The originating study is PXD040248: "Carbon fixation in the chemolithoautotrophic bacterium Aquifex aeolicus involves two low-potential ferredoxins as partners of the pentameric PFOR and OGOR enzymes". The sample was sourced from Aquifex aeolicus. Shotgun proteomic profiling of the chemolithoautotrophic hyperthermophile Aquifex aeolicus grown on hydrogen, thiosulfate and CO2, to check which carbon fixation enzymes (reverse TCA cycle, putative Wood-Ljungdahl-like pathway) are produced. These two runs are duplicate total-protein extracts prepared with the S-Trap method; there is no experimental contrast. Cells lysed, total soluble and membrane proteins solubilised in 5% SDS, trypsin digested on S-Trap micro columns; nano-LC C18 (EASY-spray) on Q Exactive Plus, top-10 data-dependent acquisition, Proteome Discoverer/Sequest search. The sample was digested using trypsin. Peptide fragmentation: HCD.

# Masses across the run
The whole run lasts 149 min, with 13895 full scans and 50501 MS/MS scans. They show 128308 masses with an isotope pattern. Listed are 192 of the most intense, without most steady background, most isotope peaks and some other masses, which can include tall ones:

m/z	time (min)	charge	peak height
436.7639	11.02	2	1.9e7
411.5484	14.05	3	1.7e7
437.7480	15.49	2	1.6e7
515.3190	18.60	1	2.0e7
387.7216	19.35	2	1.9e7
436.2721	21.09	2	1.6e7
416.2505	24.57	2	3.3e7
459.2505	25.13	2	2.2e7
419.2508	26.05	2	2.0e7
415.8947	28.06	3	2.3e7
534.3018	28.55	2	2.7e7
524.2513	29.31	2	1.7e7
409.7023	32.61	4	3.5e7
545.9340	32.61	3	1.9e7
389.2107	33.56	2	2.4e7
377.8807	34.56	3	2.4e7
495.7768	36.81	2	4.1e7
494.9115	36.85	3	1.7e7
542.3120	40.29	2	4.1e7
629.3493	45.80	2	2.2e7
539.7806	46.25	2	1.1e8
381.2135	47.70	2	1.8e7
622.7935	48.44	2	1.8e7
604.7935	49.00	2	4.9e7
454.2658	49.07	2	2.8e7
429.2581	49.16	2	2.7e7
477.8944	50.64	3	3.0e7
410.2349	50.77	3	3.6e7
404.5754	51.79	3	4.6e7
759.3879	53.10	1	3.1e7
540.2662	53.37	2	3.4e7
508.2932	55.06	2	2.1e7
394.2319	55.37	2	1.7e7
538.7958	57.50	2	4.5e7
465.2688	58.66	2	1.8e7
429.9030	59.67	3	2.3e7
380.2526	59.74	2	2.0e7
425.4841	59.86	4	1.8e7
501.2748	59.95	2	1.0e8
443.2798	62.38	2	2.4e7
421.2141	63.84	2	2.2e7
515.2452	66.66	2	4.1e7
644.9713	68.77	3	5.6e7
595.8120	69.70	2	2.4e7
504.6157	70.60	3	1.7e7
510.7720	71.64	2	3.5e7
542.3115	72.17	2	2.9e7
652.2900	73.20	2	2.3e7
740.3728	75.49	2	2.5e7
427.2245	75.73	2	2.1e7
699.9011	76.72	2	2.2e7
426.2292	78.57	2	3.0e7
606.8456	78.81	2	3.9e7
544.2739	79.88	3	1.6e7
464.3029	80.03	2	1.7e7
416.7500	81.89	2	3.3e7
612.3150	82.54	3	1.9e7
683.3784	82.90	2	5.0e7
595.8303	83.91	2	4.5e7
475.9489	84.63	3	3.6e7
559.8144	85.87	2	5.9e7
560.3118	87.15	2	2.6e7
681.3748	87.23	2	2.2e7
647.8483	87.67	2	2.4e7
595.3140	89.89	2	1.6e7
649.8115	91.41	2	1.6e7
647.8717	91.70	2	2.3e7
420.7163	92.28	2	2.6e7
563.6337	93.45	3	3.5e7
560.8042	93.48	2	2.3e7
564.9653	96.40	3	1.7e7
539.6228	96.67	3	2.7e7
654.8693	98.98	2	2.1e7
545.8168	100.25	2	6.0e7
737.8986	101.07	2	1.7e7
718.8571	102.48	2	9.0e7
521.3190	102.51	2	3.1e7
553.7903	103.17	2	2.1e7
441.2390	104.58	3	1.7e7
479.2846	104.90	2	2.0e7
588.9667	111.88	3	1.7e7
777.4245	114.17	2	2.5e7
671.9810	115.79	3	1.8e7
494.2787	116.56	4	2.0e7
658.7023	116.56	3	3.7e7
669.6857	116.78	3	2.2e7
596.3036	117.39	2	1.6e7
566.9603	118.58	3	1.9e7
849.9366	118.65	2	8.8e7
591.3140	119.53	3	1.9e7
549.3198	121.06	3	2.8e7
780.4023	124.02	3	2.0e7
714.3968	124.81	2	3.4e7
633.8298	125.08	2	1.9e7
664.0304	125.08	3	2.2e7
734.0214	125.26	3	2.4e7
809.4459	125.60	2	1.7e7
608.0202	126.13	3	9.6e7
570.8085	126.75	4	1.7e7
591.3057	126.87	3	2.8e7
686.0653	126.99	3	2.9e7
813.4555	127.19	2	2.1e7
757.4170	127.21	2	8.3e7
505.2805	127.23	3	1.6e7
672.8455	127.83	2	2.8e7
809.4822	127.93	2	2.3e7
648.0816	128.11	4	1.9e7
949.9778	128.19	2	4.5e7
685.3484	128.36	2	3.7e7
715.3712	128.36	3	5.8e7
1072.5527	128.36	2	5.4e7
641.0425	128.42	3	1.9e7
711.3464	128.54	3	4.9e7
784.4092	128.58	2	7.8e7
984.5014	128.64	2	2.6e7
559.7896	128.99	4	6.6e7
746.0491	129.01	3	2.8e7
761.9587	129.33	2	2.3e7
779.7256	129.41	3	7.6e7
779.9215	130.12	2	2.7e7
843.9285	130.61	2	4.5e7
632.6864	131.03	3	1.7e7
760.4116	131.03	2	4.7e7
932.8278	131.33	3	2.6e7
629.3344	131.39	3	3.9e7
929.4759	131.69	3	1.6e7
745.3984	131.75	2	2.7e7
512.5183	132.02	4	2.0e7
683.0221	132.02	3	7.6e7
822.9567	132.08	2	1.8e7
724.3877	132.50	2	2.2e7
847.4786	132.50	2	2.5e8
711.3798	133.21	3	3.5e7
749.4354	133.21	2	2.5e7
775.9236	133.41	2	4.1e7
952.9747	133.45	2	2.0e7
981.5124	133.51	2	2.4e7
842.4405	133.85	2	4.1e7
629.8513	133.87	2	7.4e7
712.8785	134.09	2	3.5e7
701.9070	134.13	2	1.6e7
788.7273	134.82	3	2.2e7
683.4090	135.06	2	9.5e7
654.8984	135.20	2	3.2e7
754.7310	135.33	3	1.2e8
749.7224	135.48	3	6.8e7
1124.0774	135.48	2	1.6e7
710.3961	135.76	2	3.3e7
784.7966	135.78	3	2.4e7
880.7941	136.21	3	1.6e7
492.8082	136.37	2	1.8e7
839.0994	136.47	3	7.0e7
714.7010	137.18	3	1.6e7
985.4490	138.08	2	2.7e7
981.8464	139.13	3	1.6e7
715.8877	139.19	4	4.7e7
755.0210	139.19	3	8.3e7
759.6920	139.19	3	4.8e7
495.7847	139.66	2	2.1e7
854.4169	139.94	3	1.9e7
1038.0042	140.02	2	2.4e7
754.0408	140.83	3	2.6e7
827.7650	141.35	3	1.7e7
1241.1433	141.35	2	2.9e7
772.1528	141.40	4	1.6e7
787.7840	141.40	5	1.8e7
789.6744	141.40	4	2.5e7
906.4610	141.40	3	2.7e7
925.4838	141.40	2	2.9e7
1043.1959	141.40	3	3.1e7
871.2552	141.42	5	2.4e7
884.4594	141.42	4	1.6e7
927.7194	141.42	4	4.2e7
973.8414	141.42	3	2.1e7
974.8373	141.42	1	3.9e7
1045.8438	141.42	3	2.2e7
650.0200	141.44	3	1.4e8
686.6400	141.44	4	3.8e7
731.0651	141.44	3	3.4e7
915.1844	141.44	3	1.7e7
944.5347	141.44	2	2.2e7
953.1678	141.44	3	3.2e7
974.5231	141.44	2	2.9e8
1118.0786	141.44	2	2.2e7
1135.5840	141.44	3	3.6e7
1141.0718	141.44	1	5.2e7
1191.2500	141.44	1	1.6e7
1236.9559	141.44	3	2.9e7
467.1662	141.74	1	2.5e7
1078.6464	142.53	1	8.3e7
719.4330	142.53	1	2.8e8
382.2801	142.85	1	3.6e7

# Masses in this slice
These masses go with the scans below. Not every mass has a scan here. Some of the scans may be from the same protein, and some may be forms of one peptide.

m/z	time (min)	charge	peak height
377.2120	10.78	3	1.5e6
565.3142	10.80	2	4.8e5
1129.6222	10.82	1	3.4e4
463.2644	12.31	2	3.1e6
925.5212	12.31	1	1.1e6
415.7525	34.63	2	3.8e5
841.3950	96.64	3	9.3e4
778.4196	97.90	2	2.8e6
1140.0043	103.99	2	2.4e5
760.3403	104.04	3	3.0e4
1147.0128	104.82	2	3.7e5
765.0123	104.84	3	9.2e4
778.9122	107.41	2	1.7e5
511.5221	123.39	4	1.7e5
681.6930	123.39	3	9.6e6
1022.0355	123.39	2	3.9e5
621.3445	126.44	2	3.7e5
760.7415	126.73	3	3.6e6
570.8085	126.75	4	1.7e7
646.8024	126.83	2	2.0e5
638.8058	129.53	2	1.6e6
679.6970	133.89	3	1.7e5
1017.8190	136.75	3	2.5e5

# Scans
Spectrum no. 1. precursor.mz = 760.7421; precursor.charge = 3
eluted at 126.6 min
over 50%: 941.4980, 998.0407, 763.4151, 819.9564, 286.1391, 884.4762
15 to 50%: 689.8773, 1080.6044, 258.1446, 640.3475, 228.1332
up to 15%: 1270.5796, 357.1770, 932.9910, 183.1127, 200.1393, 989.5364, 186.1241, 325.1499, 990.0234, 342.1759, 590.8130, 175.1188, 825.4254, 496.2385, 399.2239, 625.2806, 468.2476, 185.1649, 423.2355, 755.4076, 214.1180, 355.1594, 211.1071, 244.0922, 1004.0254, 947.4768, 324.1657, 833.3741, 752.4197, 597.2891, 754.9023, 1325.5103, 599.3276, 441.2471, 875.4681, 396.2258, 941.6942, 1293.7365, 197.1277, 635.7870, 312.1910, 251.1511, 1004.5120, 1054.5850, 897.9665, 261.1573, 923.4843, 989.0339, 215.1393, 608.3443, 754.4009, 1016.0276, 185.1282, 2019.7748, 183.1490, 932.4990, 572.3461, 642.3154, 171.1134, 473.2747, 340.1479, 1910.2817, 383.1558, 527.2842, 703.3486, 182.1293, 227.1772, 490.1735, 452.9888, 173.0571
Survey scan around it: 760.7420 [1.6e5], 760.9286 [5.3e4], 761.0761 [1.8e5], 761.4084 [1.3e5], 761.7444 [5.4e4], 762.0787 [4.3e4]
Ranking:
* DGILNELFVVQARPETVHSR (prob. 99%)
Source protein: Phosphoenolpyruvate synthase (ppsA, O67899)
Annotated peaks: 171.1134 = int(GI); 173.0571 = b2; 175.1188 = y1; 200.1393 = int(LN-CO); 227.1772 = int(IL); 228.1332 = int(LN); 244.0922 = int(NE); 258.1446 = a3; 261.1573 = int(LF); 286.1391 = b3; 324.1657 = int(VHS); 357.1770 = int(LNE); 399.2239 = b4; 496.2385 = b5-NH3; 590.8130 = y10++; 599.3276 = y5; 625.2806 = b6-NH3; 640.3475 = y11++; 642.3154 = b6; 689.8773 = y12++; 754.4009 = y13-H2O++; 754.9023 = y13-NH3++; 755.4076 = y13-NH3++ isotope; 763.4151 = y13++; 819.9564 = y14++; 825.4254 = y7; 875.4681 = y15-H2O++; 884.4762 = y15++; 932.4990 = b17-H2O++; 932.9910 = b17-NH3++; 941.4980 = b17++; 989.0339 = y17-H2O++; 989.5364 = y17-NH3++; 998.0407 = y17++; 1054.5850 = y18++

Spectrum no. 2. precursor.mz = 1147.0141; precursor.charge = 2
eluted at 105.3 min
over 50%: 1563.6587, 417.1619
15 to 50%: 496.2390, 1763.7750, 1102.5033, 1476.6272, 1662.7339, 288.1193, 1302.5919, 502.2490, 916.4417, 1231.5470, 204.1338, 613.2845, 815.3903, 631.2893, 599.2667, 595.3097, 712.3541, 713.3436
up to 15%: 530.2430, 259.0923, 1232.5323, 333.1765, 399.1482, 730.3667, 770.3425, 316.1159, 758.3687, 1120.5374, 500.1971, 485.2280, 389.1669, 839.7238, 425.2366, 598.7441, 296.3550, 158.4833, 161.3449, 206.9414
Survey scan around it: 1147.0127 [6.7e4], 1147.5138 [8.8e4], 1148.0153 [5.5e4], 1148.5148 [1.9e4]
Ranking:
* TGEEITVSC[+71.0371]AEGETGYVYEGK (prob. 90%)
Source protein: Phosphoenolpyruvate synthase (ppsA, O67899)
Annotated peaks: 204.1338 = y2; 259.0923 = int(EE); 288.1193 = b3; 316.1159 = int(GEE); 333.1765 = y3; 389.1669 = a4; 399.1482 = b4-H2O; 417.1619 = b4; 496.2390 = y4; 502.2490 = a5; 530.2430 = b5; 595.3097 = y5; 613.2845 = b6-H2O; 631.2893 = b6; 712.3541 = b7-H2O; 730.3667 = b7; 758.3687 = y6; 815.3903 = y7; 916.4417 = y8; 1102.5033 = y10; 1231.5470 = y11; 1302.5919 = y12; 1476.6272 = y13; 1563.6587 = y14; 1662.7339 = y15; 1763.7750 = y16

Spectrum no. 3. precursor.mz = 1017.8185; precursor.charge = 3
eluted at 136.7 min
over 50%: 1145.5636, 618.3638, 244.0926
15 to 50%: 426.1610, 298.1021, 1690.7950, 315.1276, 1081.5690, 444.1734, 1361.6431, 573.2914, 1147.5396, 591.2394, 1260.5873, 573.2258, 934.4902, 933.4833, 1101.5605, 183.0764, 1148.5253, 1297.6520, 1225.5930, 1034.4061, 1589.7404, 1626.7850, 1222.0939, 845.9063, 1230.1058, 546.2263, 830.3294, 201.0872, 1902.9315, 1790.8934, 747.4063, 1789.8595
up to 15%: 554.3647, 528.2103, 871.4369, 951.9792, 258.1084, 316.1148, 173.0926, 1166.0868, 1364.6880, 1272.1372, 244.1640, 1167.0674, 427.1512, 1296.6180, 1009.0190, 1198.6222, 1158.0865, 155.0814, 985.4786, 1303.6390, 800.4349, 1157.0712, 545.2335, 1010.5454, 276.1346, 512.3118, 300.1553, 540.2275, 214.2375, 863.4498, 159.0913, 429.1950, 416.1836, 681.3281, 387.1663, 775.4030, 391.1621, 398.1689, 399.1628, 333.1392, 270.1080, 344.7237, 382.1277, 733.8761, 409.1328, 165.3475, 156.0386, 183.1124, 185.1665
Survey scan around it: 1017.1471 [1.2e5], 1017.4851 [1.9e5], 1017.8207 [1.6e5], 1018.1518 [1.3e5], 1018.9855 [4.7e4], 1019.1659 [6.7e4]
Ranking:
* EADQFQEGEILVTDITDPDWEPVM[+15.9949]KK as its M+2 isotope (prob. 99%)
Source protein: Phosphoenolpyruvate synthase (ppsA, O67899)
Annotated peaks: 159.0913 = Imm-W; 173.0926 = a2; 183.0764 = b2-H2O; 201.0872 = b2; 244.0926 = int(DQ); 258.1084 = int(QE); 276.1346 = int(QF); 298.1021 = b3-H2O; 300.1553 = int(GEI); 315.1276 = int(ADQ); 316.1148 = b3; 391.1621 = int(DQF); 426.1610 = b4-H2O; 427.1512 = b4-NH3; 429.1950 = int(EGEI); 444.1734 = b4; 528.2103 = int(PDWE); 554.3647 = y5-CH4SO; 573.2258 = b5-H2O; 573.2914 = y9++; 591.2394 = b5; 618.3638 = y5; 681.3281 = y11++; 747.4063 = y6; 830.3294 = b7-H2O; 845.9063 = y14++; 933.4833 = y7; 934.4902 = y7 isotope; 951.9792 = y16++; 1034.4061 = b9; 1081.5690 = y9-CH4SO; 1101.5605 = y19++; 1145.5636 = y9; 1157.0712 = y20-H2O++; 1166.0868 = y20++; 1230.1058 = y21++; 1260.5873 = b11; 1297.6520 = y11-CH4SO; 1303.6390 = y22++; 1361.6431 = y11; 1589.7404 = y13; 1690.7950 = y14; 1789.8595 = b16; 1902.9315 = y16

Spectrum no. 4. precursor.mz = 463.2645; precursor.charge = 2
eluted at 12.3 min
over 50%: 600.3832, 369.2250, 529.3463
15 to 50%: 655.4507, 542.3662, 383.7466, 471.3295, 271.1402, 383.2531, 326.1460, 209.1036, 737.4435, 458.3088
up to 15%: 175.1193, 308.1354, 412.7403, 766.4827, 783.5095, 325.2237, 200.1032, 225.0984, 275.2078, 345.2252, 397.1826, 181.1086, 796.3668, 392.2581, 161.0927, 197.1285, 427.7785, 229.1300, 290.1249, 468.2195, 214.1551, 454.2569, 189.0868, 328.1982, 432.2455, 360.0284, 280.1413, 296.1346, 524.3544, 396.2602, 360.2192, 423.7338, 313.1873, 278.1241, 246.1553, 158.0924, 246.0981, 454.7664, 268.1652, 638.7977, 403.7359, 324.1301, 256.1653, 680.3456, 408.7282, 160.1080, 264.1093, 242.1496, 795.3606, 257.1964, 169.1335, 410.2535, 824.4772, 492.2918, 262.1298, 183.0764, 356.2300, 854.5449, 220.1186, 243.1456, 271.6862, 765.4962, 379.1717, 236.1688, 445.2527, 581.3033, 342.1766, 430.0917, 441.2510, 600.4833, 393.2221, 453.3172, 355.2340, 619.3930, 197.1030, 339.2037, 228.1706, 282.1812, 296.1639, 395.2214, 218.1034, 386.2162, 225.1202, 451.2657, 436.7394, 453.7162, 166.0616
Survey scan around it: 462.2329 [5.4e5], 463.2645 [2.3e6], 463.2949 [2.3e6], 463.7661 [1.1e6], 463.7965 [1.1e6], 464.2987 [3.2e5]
Ranking:
* TSHAAIVAR (prob. 99%)
Source protein: Phosphoenolpyruvate synthase (ppsA, O67899)
Annotated peaks: 158.0924 = y1-NH3; 161.0927 = a2; 175.1193 = y1; 181.1086 = int(HA-CO); 189.0868 = b2; 197.1030 = int(SH-CO); 209.1036 = int(HA); 225.0984 = int(SH); 229.1300 = y2-NH3; 246.1553 = y2; 256.1653 = int(AAI); 278.1241 = int(SHA-H2O); 280.1413 = int(HAA); 296.1346 = int(SHA); 308.1354 = b3-H2O; 326.1460 = b3; 328.1982 = y3-NH3; 345.2252 = y3; 355.2340 = int(AAIV); 369.2250 = y7++; 379.1717 = b4-H2O; 393.2221 = int(HAAI); 397.1826 = b4; 403.7359 = y8-H2O++; 412.7403 = y8++; 454.2569 = parent-H2O++; 458.3088 = y4; 468.2195 = b5; 529.3463 = y5; 581.3033 = b6; 600.3832 = y6; 737.4435 = y7; 824.4772 = y8
Another precursor seems to contribute: AAQIAPVKK (2+, m/z 463.29): 271.1402 = b3; 275.2078 = y2; 471.3295 = y4; 542.3662 = y5; 655.4507 = y6; 783.5095 = y7; 854.5449 = y8

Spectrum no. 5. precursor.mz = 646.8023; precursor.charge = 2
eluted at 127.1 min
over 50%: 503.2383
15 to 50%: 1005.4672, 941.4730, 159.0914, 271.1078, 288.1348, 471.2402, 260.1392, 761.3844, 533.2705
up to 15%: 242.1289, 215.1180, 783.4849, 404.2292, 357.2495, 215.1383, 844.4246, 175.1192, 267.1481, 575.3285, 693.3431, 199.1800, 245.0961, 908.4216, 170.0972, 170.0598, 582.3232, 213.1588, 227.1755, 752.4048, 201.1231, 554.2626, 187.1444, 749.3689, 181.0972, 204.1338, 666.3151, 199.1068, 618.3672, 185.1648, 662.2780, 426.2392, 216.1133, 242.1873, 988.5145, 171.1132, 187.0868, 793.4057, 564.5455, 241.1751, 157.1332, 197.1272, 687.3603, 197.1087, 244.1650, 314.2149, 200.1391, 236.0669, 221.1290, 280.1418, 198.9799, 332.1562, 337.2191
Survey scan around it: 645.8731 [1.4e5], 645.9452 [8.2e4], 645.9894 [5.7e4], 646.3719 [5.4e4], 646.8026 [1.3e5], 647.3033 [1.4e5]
Ranking:
* WTPM[+15.9949]DIEWAK (prob. 99%)
Source protein: Phosphoenolpyruvate synthase (ppsA, O67899)
Annotated peaks: 159.0914 = Imm-W; 200.1391 = y2-H2O; 201.1231 = y2-NH3; 260.1392 = a2; 288.1348 = b2; 404.2292 = y3; 471.2402 = y8-CH4SO++; 503.2383 = y8++; 533.2705 = y4; 761.3844 = y6; 844.4246 = y7-CH4SO; 908.4216 = y7; 941.4730 = y8-CH4SO; 1005.4672 = y8

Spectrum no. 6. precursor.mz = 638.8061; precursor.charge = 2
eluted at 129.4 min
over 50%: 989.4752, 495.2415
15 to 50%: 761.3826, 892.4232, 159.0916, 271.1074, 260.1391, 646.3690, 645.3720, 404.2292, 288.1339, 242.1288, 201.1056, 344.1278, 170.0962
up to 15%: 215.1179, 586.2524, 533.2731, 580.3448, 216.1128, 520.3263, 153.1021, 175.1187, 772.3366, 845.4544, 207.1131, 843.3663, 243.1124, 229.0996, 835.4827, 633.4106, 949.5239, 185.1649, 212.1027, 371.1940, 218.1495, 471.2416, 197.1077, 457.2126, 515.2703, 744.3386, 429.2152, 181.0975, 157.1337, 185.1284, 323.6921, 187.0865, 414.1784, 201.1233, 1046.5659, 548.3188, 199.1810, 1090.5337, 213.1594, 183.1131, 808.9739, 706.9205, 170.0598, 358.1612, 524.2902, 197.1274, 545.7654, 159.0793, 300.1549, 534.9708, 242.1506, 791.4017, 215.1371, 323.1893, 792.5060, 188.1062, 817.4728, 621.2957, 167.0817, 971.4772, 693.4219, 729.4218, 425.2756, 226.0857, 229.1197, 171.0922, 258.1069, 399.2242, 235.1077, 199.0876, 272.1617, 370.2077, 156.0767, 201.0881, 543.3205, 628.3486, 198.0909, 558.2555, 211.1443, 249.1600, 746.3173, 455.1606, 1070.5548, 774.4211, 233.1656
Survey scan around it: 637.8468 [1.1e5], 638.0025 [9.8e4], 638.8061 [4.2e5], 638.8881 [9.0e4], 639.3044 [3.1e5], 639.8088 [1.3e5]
Compared with scan 5, the neutral mass is about 15.99 Da lighter. The peaks in common include that scan's b2, y3, y4 and y6. Shifted by that mass, divided by the ion's charge: that scan's y7 to 892.4232, y8 to 989.4752, y8++ to 495.2415.
Ranking:
* WTPMDIEWAK (prob. 99%)
Source protein: Phosphoenolpyruvate synthase (ppsA, O67899)
Annotated peaks: 159.0916 = Imm-W; 201.1056 = int(PM-CO); 201.1233 = y2-NH3; 218.1495 = y2; 229.0996 = int(PM); 229.1197 = int(DI); 260.1391 = a2; 288.1339 = b2; 344.1278 = int(PMD); 358.1612 = int(DIE); 404.2292 = y3; 429.2152 = int(IEW); 457.2126 = int(PMDI); 495.2415 = y8++; 533.2731 = y4; 545.7654 = y9++; 586.2524 = int(PMDIE); 628.3486 = y5-H2O; 744.3386 = b6; 761.3826 = y6; 772.3366 = int(PMDIEW); 892.4232 = y7; 989.4752 = y8; 1090.5337 = y9

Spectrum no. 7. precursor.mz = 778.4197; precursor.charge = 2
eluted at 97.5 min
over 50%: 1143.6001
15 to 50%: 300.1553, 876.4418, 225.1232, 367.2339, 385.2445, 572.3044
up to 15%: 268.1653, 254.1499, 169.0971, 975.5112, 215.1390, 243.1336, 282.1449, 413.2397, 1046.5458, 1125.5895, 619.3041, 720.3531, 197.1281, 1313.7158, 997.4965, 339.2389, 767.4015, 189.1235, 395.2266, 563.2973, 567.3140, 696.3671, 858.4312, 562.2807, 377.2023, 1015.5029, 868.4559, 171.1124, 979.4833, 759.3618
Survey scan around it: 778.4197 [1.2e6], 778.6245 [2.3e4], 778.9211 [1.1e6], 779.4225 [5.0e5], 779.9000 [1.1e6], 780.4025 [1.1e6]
Ranking:
* ELGIPAVVGTGNATEK (prob. 99%)
Source protein: Phosphoenolpyruvate synthase (ppsA, O67899)
Annotated peaks: 169.0971 = int(PA); 171.1124 = int(LG); 215.1390 = a2; 225.1232 = b2-H2O; 243.1336 = b2; 268.1653 = int(GIP); 282.1449 = b3-H2O; 300.1553 = b3; 367.2339 = int(PAVV); 377.2023 = y3; 385.2445 = a4; 395.2266 = b4-H2O; 413.2397 = b4; 562.2807 = y5; 563.2973 = y12-H2O++; 572.3044 = y12++; 619.3041 = y6; 720.3531 = y7; 759.3618 = y8-H2O; 858.4312 = y9-H2O; 876.4418 = y9; 975.5112 = y10; 1046.5458 = y11; 1125.5895 = y12-H2O; 1143.6001 = y12; 1313.7158 = y14

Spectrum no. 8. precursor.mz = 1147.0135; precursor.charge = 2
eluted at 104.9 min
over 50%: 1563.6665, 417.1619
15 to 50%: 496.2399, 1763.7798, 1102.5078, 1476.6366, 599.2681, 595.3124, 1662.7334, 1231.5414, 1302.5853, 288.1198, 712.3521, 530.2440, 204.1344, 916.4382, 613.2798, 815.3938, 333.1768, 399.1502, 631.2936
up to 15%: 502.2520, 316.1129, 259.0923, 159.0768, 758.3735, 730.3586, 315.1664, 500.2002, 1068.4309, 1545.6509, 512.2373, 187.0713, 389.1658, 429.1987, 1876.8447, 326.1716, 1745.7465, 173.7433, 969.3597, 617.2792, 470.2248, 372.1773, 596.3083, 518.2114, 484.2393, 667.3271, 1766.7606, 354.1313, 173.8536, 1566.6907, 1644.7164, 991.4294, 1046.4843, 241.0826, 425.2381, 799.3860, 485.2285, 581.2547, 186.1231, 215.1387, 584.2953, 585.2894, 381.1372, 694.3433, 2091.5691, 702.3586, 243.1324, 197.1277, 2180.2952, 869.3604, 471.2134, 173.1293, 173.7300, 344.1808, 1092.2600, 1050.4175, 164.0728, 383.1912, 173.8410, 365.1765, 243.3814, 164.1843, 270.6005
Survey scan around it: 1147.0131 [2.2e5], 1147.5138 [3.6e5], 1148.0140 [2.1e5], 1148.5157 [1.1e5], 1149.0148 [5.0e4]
The same precursor as scan 2 and at about the same time. Recurring here: scan 2's y8, y10, y11, y12, y13, y14, y15 and y16.
Ranking:
* TGEEITVSC[+71.0371]AEGETGYVYEGK (prob. 90%)
Source protein: Phosphoenolpyruvate synthase (ppsA, O67899)
Annotated peaks: 159.0768 = b2; 186.1231 = y2-H2O; 187.0713 = int(GE); 197.1277 = int(IT-H2O); 204.1344 = y2; 215.1387 = int(IT); 241.0826 = int(EE-H2O); 243.1324 = int(EI); 259.0923 = int(EE); 288.1198 = b3; 315.1664 = y3-H2O; 316.1129 = int(GEE); 326.1716 = int(EIT-H2O); 333.1768 = y3; 344.1808 = int(EIT); 372.1773 = int(EEI); 389.1658 = a4; 399.1502 = b4-H2O; 417.1619 = b4; 429.1987 = int(GEEI); 496.2399 = y4; 502.2520 = a5; 512.2373 = b5-H2O; 530.2440 = b5; 595.3124 = y5; 613.2798 = b6-H2O; 631.2936 = b6; 712.3521 = b7-H2O; 730.3586 = b7; 758.3735 = y6; 799.3860 = b8-H2O; 815.3938 = y7; 916.4382 = y8; 991.4294 = b9; 1102.5078 = y10; 1231.5414 = y11; 1302.5853 = y12; 1476.6366 = y13; 1545.6509 = y14-H2O; 1563.6665 = y14; 1644.7164 = y15-H2O; 1662.7334 = y15; 1763.7798 = y16; 1876.8447 = y17

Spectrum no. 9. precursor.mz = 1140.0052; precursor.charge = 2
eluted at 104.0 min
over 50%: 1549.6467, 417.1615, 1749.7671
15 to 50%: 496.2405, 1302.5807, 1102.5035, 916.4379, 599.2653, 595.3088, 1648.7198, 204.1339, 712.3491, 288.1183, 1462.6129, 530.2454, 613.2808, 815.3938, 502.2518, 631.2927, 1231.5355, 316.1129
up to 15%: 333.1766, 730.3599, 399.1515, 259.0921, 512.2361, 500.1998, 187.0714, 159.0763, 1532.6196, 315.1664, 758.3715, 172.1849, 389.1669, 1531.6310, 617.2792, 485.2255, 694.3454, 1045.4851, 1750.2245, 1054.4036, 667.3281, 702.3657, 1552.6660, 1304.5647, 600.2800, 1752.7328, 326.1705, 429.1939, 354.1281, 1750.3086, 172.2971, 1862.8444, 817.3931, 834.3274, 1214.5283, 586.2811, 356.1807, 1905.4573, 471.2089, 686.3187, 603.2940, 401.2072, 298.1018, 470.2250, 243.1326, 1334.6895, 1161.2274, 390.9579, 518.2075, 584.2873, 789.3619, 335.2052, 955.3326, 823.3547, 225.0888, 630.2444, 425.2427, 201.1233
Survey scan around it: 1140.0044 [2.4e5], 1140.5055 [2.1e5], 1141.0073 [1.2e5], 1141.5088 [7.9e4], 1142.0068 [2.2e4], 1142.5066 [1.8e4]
Compared with scan 8, the neutral mass is about 14.02 Da lighter. The peaks in common include that scan's y4, y5, y6, y7, y8, y10, y11 and y12. Shifted by that mass: scan 8's y13 to 1462.6129, y14 to 1549.6467, y15 to 1648.7198, y16 to 1749.7671, y17 to 1862.8444.
Ranking:
* TGEEITVSC[+57.0215]AEGETGYVYEGK (prob. 99%)
Source protein: Phosphoenolpyruvate synthase (ppsA, O67899)
Annotated peaks: 159.0763 = b2; 187.0714 = int(GE); 201.1233 = int(TV); 204.1339 = y2; 243.1326 = int(EI); 259.0921 = int(EE); 288.1183 = b3; 298.1018 = int(GEE-H2O); 315.1664 = y3-H2O; 316.1129 = int(GEE); 333.1766 = y3; 389.1669 = a4; 399.1515 = b4-H2O; 417.1615 = b4; 496.2405 = y4; 502.2518 = a5; 512.2361 = b5-H2O; 530.2454 = b5; 595.3088 = y5; 603.2940 = a6; 613.2808 = b6-H2O; 631.2927 = b6; 702.3657 = a7; 712.3491 = b7-H2O; 730.3599 = b7; 758.3715 = y6; 815.3938 = y7; 817.3931 = b8; 916.4379 = y8; 1045.4851 = y9; 1102.5035 = y10; 1214.5283 = y11-NH3; 1231.5355 = y11; 1302.5807 = y12; 1462.6129 = y13; 1531.6310 = y14-H2O; 1532.6196 = y14-NH3; 1549.6467 = y14; 1648.7198 = y15; 1749.7671 = y16; 1862.8444 = y17

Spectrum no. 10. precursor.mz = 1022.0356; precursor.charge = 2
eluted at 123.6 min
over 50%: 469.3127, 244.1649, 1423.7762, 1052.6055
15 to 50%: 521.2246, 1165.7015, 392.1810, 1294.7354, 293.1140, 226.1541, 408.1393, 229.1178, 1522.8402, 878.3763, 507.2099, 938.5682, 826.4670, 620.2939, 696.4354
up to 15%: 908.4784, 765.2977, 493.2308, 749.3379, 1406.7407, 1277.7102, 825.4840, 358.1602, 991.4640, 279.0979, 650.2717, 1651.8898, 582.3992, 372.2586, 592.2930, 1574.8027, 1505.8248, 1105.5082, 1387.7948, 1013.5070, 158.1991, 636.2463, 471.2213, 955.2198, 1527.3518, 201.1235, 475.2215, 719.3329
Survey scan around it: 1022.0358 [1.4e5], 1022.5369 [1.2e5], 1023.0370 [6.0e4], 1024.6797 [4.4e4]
Ranking:
* IDYEVEEINLENIPKPK (prob. 99%)
Source protein: Phosphoenolpyruvate synthase (ppsA, O67899)
Annotated peaks: 201.1235 = a2; 226.1541 = y2-H2O; 229.1178 = b2; 244.1649 = y2; 279.0979 = int(DY); 293.1140 = int(YE); 358.1602 = int(EVE); 372.2586 = y3; 392.1810 = b3; 408.1393 = int(DYE); 469.3127 = y4; 471.2213 = int(NLEN); 493.2308 = a4; 507.2099 = int(DYEV); 521.2246 = b4; 582.3992 = y5; 592.2930 = a5; 620.2939 = b5; 696.4354 = y6; 749.3379 = b6; 825.4840 = y7; 878.3763 = b7; 938.5682 = y8; 991.4640 = b8; 1013.5070 = parent-NH3++; 1052.6055 = y9; 1105.5082 = b9; 1165.7015 = y10; 1277.7102 = y11-NH3; 1294.7354 = y11; 1406.7407 = y12-NH3; 1423.7762 = y12; 1505.8248 = y13-NH3; 1522.8402 = y13; 1651.8898 = y14

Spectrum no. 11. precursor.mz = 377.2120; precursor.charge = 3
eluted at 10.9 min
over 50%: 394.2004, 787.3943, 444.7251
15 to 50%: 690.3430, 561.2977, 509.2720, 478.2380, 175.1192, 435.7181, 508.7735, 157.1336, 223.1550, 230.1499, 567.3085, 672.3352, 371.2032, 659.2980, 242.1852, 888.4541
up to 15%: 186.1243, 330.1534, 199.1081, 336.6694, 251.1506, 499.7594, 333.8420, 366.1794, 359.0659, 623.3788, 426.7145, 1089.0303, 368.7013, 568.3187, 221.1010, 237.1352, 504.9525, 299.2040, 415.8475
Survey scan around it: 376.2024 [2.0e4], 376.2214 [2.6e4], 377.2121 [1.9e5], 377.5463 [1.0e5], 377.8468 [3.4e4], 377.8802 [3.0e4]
Ranking:
* IKTPEEERK (prob. 99%)
Source protein: Phosphoenolpyruvate synthase (ppsA, O67899)
Annotated peaks: 199.1081 = int(TP); 230.1499 = int(KT); 242.1852 = b2; 336.6694 = y5-H2O++; 371.2032 = parent-H2O+++; 394.2004 = y6++; 435.7181 = y7-H2O++; 444.7251 = y7++; 508.7735 = y8++; 561.2977 = y4; 672.3352 = y5-H2O; 690.3430 = y5; 787.3943 = y6

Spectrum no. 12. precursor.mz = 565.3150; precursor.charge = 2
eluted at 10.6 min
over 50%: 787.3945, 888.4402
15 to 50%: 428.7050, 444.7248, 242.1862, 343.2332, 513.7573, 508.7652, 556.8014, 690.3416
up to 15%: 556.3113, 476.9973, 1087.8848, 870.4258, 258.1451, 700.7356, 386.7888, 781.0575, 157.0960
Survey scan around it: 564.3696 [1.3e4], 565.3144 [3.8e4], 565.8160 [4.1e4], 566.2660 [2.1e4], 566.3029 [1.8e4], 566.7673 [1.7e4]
The same neutral mass as scan 11, at another charge and at about the same time. The peaks in common include scan 11's b2, y5, y6 and y7++.
Ranking:
* IKTPEEERK (prob. 99%)
Source protein: Phosphoenolpyruvate synthase (ppsA, O67899)
Annotated peaks: 242.1862 = b2; 343.2332 = b3; 444.7248 = y7++; 556.3113 = parent-H2O++; 556.8014 = parent-NH3++; 690.3416 = y5; 787.3945 = y6; 870.4258 = y7-H2O; 888.4402 = y7

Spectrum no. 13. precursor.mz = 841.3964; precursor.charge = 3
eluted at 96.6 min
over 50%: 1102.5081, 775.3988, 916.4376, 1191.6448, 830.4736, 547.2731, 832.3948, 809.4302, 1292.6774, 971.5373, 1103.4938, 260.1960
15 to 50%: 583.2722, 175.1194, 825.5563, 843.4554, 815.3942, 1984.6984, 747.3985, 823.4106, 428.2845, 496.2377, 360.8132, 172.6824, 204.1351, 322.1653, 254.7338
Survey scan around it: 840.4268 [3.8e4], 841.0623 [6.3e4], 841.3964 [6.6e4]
Ranking:
* IKTGEEITVSC[+57.0215]AEGETGYVYEGK as its M+2 isotope (prob. 90%)
Source protein: Phosphoenolpyruvate synthase (ppsA, O67899)
Annotated peaks: 204.1351 = y2; 496.2377 = y4; 815.3942 = y7; 916.4376 = y8; 971.5373 = b9; 1102.5081 = y10

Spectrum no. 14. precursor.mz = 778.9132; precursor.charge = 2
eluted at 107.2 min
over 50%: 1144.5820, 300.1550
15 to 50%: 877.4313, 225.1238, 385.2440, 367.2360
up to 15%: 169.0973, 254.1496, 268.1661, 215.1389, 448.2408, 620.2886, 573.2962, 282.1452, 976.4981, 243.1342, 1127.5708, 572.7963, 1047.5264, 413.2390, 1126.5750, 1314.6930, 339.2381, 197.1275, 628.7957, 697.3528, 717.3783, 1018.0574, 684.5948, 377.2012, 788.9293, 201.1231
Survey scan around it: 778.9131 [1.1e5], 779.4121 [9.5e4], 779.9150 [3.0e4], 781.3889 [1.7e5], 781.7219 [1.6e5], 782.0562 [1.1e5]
Against scan 7, this peptide measures about 0.99 Da heavier. Shared peaks include that scan's b2, b3, b4 and y3. Moved by the same mass: scan 7's y6 to 620.2886, y9 to 877.4313, y10 to 976.4981, y11 to 1047.5264, y12 to 1144.5820.
Ranking:
* ELGIPAVVGTGN[+0.9840]ATEK (prob. 98%)
Source protein: Phosphoenolpyruvate synthase (ppsA, O67899)
Annotated peaks: 169.0973 = int(PA); 215.1389 = a2; 225.1238 = b2-H2O; 243.1342 = b2; 268.1661 = int(GIP); 282.1452 = b3-H2O; 300.1550 = b3; 367.2360 = int(PAVV); 377.2012 = y3; 385.2440 = a4; 413.2390 = b4; 448.2408 = y4; 572.7963 = y12++; 573.2962 = y12++ isotope; 620.2886 = y6; 877.4313 = y9; 976.4981 = y10; 1047.5264 = y11; 1126.5750 = y12-H2O; 1127.5708 = y12-NH3; 1144.5820 = y12; 1314.6930 = y14

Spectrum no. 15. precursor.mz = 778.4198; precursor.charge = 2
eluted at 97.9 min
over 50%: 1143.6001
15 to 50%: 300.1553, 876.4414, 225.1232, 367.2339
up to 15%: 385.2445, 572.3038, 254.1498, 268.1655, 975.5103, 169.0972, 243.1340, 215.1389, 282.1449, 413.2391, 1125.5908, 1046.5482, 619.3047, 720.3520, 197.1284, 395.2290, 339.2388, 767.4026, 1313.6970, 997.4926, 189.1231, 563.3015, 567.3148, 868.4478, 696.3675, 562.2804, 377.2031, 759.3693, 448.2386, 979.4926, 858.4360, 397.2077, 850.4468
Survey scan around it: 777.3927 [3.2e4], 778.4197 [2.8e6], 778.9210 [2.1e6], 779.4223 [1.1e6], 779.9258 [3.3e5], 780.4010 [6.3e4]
The same precursor as scan 7 and at about the same time. Shared peaks include that scan's y6, y7, y9, y10, y11, y12, y12++ and y14.
Ranking:
* ELGIPAVVGTGNATEK (prob. 99%)
Source protein: Phosphoenolpyruvate synthase (ppsA, O67899)
Annotated peaks: 169.0972 = int(PA); 215.1389 = a2; 225.1232 = b2-H2O; 243.1340 = b2; 268.1655 = int(GIP); 282.1449 = b3-H2O; 300.1553 = b3; 367.2339 = int(PAVV); 377.2031 = y3; 385.2445 = a4; 395.2290 = b4-H2O; 413.2391 = b4; 448.2386 = y4; 562.2804 = y5; 563.3015 = y12-H2O++; 572.3038 = y12++; 619.3047 = y6; 720.3520 = y7; 759.3693 = y8-H2O; 858.4360 = y9-H2O; 876.4414 = y9; 975.5103 = y10; 1046.5482 = y11; 1125.5908 = y12-H2O; 1143.6001 = y12; 1313.6970 = y14

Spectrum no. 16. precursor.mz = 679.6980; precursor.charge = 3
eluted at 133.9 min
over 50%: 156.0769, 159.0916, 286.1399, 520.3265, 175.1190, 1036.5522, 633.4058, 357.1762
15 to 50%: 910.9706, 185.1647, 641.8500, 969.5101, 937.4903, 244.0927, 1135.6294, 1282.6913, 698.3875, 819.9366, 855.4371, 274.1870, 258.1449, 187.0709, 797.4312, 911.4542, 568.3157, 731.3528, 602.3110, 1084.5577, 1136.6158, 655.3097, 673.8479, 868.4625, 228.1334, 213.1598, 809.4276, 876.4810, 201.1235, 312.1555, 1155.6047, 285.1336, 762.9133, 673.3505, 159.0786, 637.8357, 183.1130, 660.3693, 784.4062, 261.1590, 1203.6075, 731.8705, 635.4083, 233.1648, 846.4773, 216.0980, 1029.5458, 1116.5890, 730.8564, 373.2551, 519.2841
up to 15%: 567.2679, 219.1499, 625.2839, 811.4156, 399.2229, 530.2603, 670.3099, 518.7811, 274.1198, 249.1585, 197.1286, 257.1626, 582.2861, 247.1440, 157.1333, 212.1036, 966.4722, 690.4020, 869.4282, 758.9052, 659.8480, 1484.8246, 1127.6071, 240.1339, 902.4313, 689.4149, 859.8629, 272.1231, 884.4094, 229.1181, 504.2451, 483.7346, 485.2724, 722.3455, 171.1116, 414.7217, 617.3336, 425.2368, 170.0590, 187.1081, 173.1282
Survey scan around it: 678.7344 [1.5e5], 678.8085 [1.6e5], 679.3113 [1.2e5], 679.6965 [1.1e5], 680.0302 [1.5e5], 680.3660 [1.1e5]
Against scan 1, this peptide measures about 243.13 Da lighter. Recurring here: scan 1's b3 and b4. Moved by the same mass, divided by the ion's charge: that scan's y7 to 582.2861 (y5 here), y11++ to 518.7811 (y9++ here), y12++ to 568.3157 (y10++ here), y13++ to 641.8500 (y11++ here), y14++ to 698.3875 (y12++ here).
Ranking:
* DGILNELFVVQARPETVH (prob. 99%)
Source protein: Phosphoenolpyruvate synthase (ppsA, O67899)
Annotated peaks: 156.0769 = y1; 258.1449 = a3; 286.1399 = b3; 357.1762 = int(LNE); 399.2229 = b4; 504.2451 = int(NELF); 518.7811 = y9++; 519.2841 = y9++ isotope; 568.3157 = y10++; 582.2861 = y5; 625.2839 = b6-NH3; 641.8500 = y11++; 698.3875 = y12++; 762.9133 = y13++; 809.4276 = y7; 811.4156 = y14-NH3++; 819.9366 = y14++; 876.4810 = y15++; 937.4903 = y8; 1036.5522 = y9; 1135.6294 = y10; 1282.6913 = y11

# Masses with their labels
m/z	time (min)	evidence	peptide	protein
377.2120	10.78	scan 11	IKTPEEERK	ppsA
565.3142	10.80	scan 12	IKTPEEERK	ppsA
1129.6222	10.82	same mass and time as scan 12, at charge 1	IKTPEEERK	ppsA
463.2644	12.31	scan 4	TSHAAIVAR	ppsA
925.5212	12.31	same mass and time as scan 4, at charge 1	TSHAAIVAR	ppsA
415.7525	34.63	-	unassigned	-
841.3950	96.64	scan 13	IKTGEEITVSC[+57.0215]AEGETGYVYEGK as its M+2 isotope	ppsA
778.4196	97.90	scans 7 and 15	ELGIPAVVGTGNATEK	ppsA
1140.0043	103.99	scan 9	TGEEITVSC[+57.0215]AEGETGYVYEGK	ppsA
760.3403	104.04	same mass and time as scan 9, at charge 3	TGEEITVSC[+57.0215]AEGETGYVYEGK	ppsA
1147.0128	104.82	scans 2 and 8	TGEEITVSC[+71.0371]AEGETGYVYEGK	ppsA
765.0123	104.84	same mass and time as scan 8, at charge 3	TGEEITVSC[+71.0371]AEGETGYVYEGK	ppsA
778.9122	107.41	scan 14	ELGIPAVVGTGN[+0.9840]ATEK	ppsA
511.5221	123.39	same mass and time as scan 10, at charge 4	IDYEVEEINLENIPKPK	ppsA
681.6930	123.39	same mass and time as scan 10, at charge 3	IDYEVEEINLENIPKPK	ppsA
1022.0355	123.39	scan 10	IDYEVEEINLENIPKPK	ppsA
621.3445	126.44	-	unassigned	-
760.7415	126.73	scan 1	DGILNELFVVQARPETVHSR	ppsA
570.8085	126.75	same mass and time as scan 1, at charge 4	DGILNELFVVQARPETVHSR	ppsA
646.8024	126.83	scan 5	WTPM[+15.9949]DIEWAK	ppsA
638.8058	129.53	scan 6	WTPMDIEWAK	ppsA
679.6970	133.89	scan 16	DGILNELFVVQARPETVH	ppsA
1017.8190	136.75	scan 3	EADQFQEGEILVTDITDPDWEPVM[+15.9949]KK as its M+2 isotope	ppsA

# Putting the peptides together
- Scans 1, 2, 3, 4, 5, 6, 7, 8, 9, 10, 11, 12, 13, 14, 15 and 16: 10 peptides of Phosphoenolpyruvate synthase (ppsA, O67899). These scans cover residues 319-348, 359-367, 394-419 and 431-495 of its 856 residues.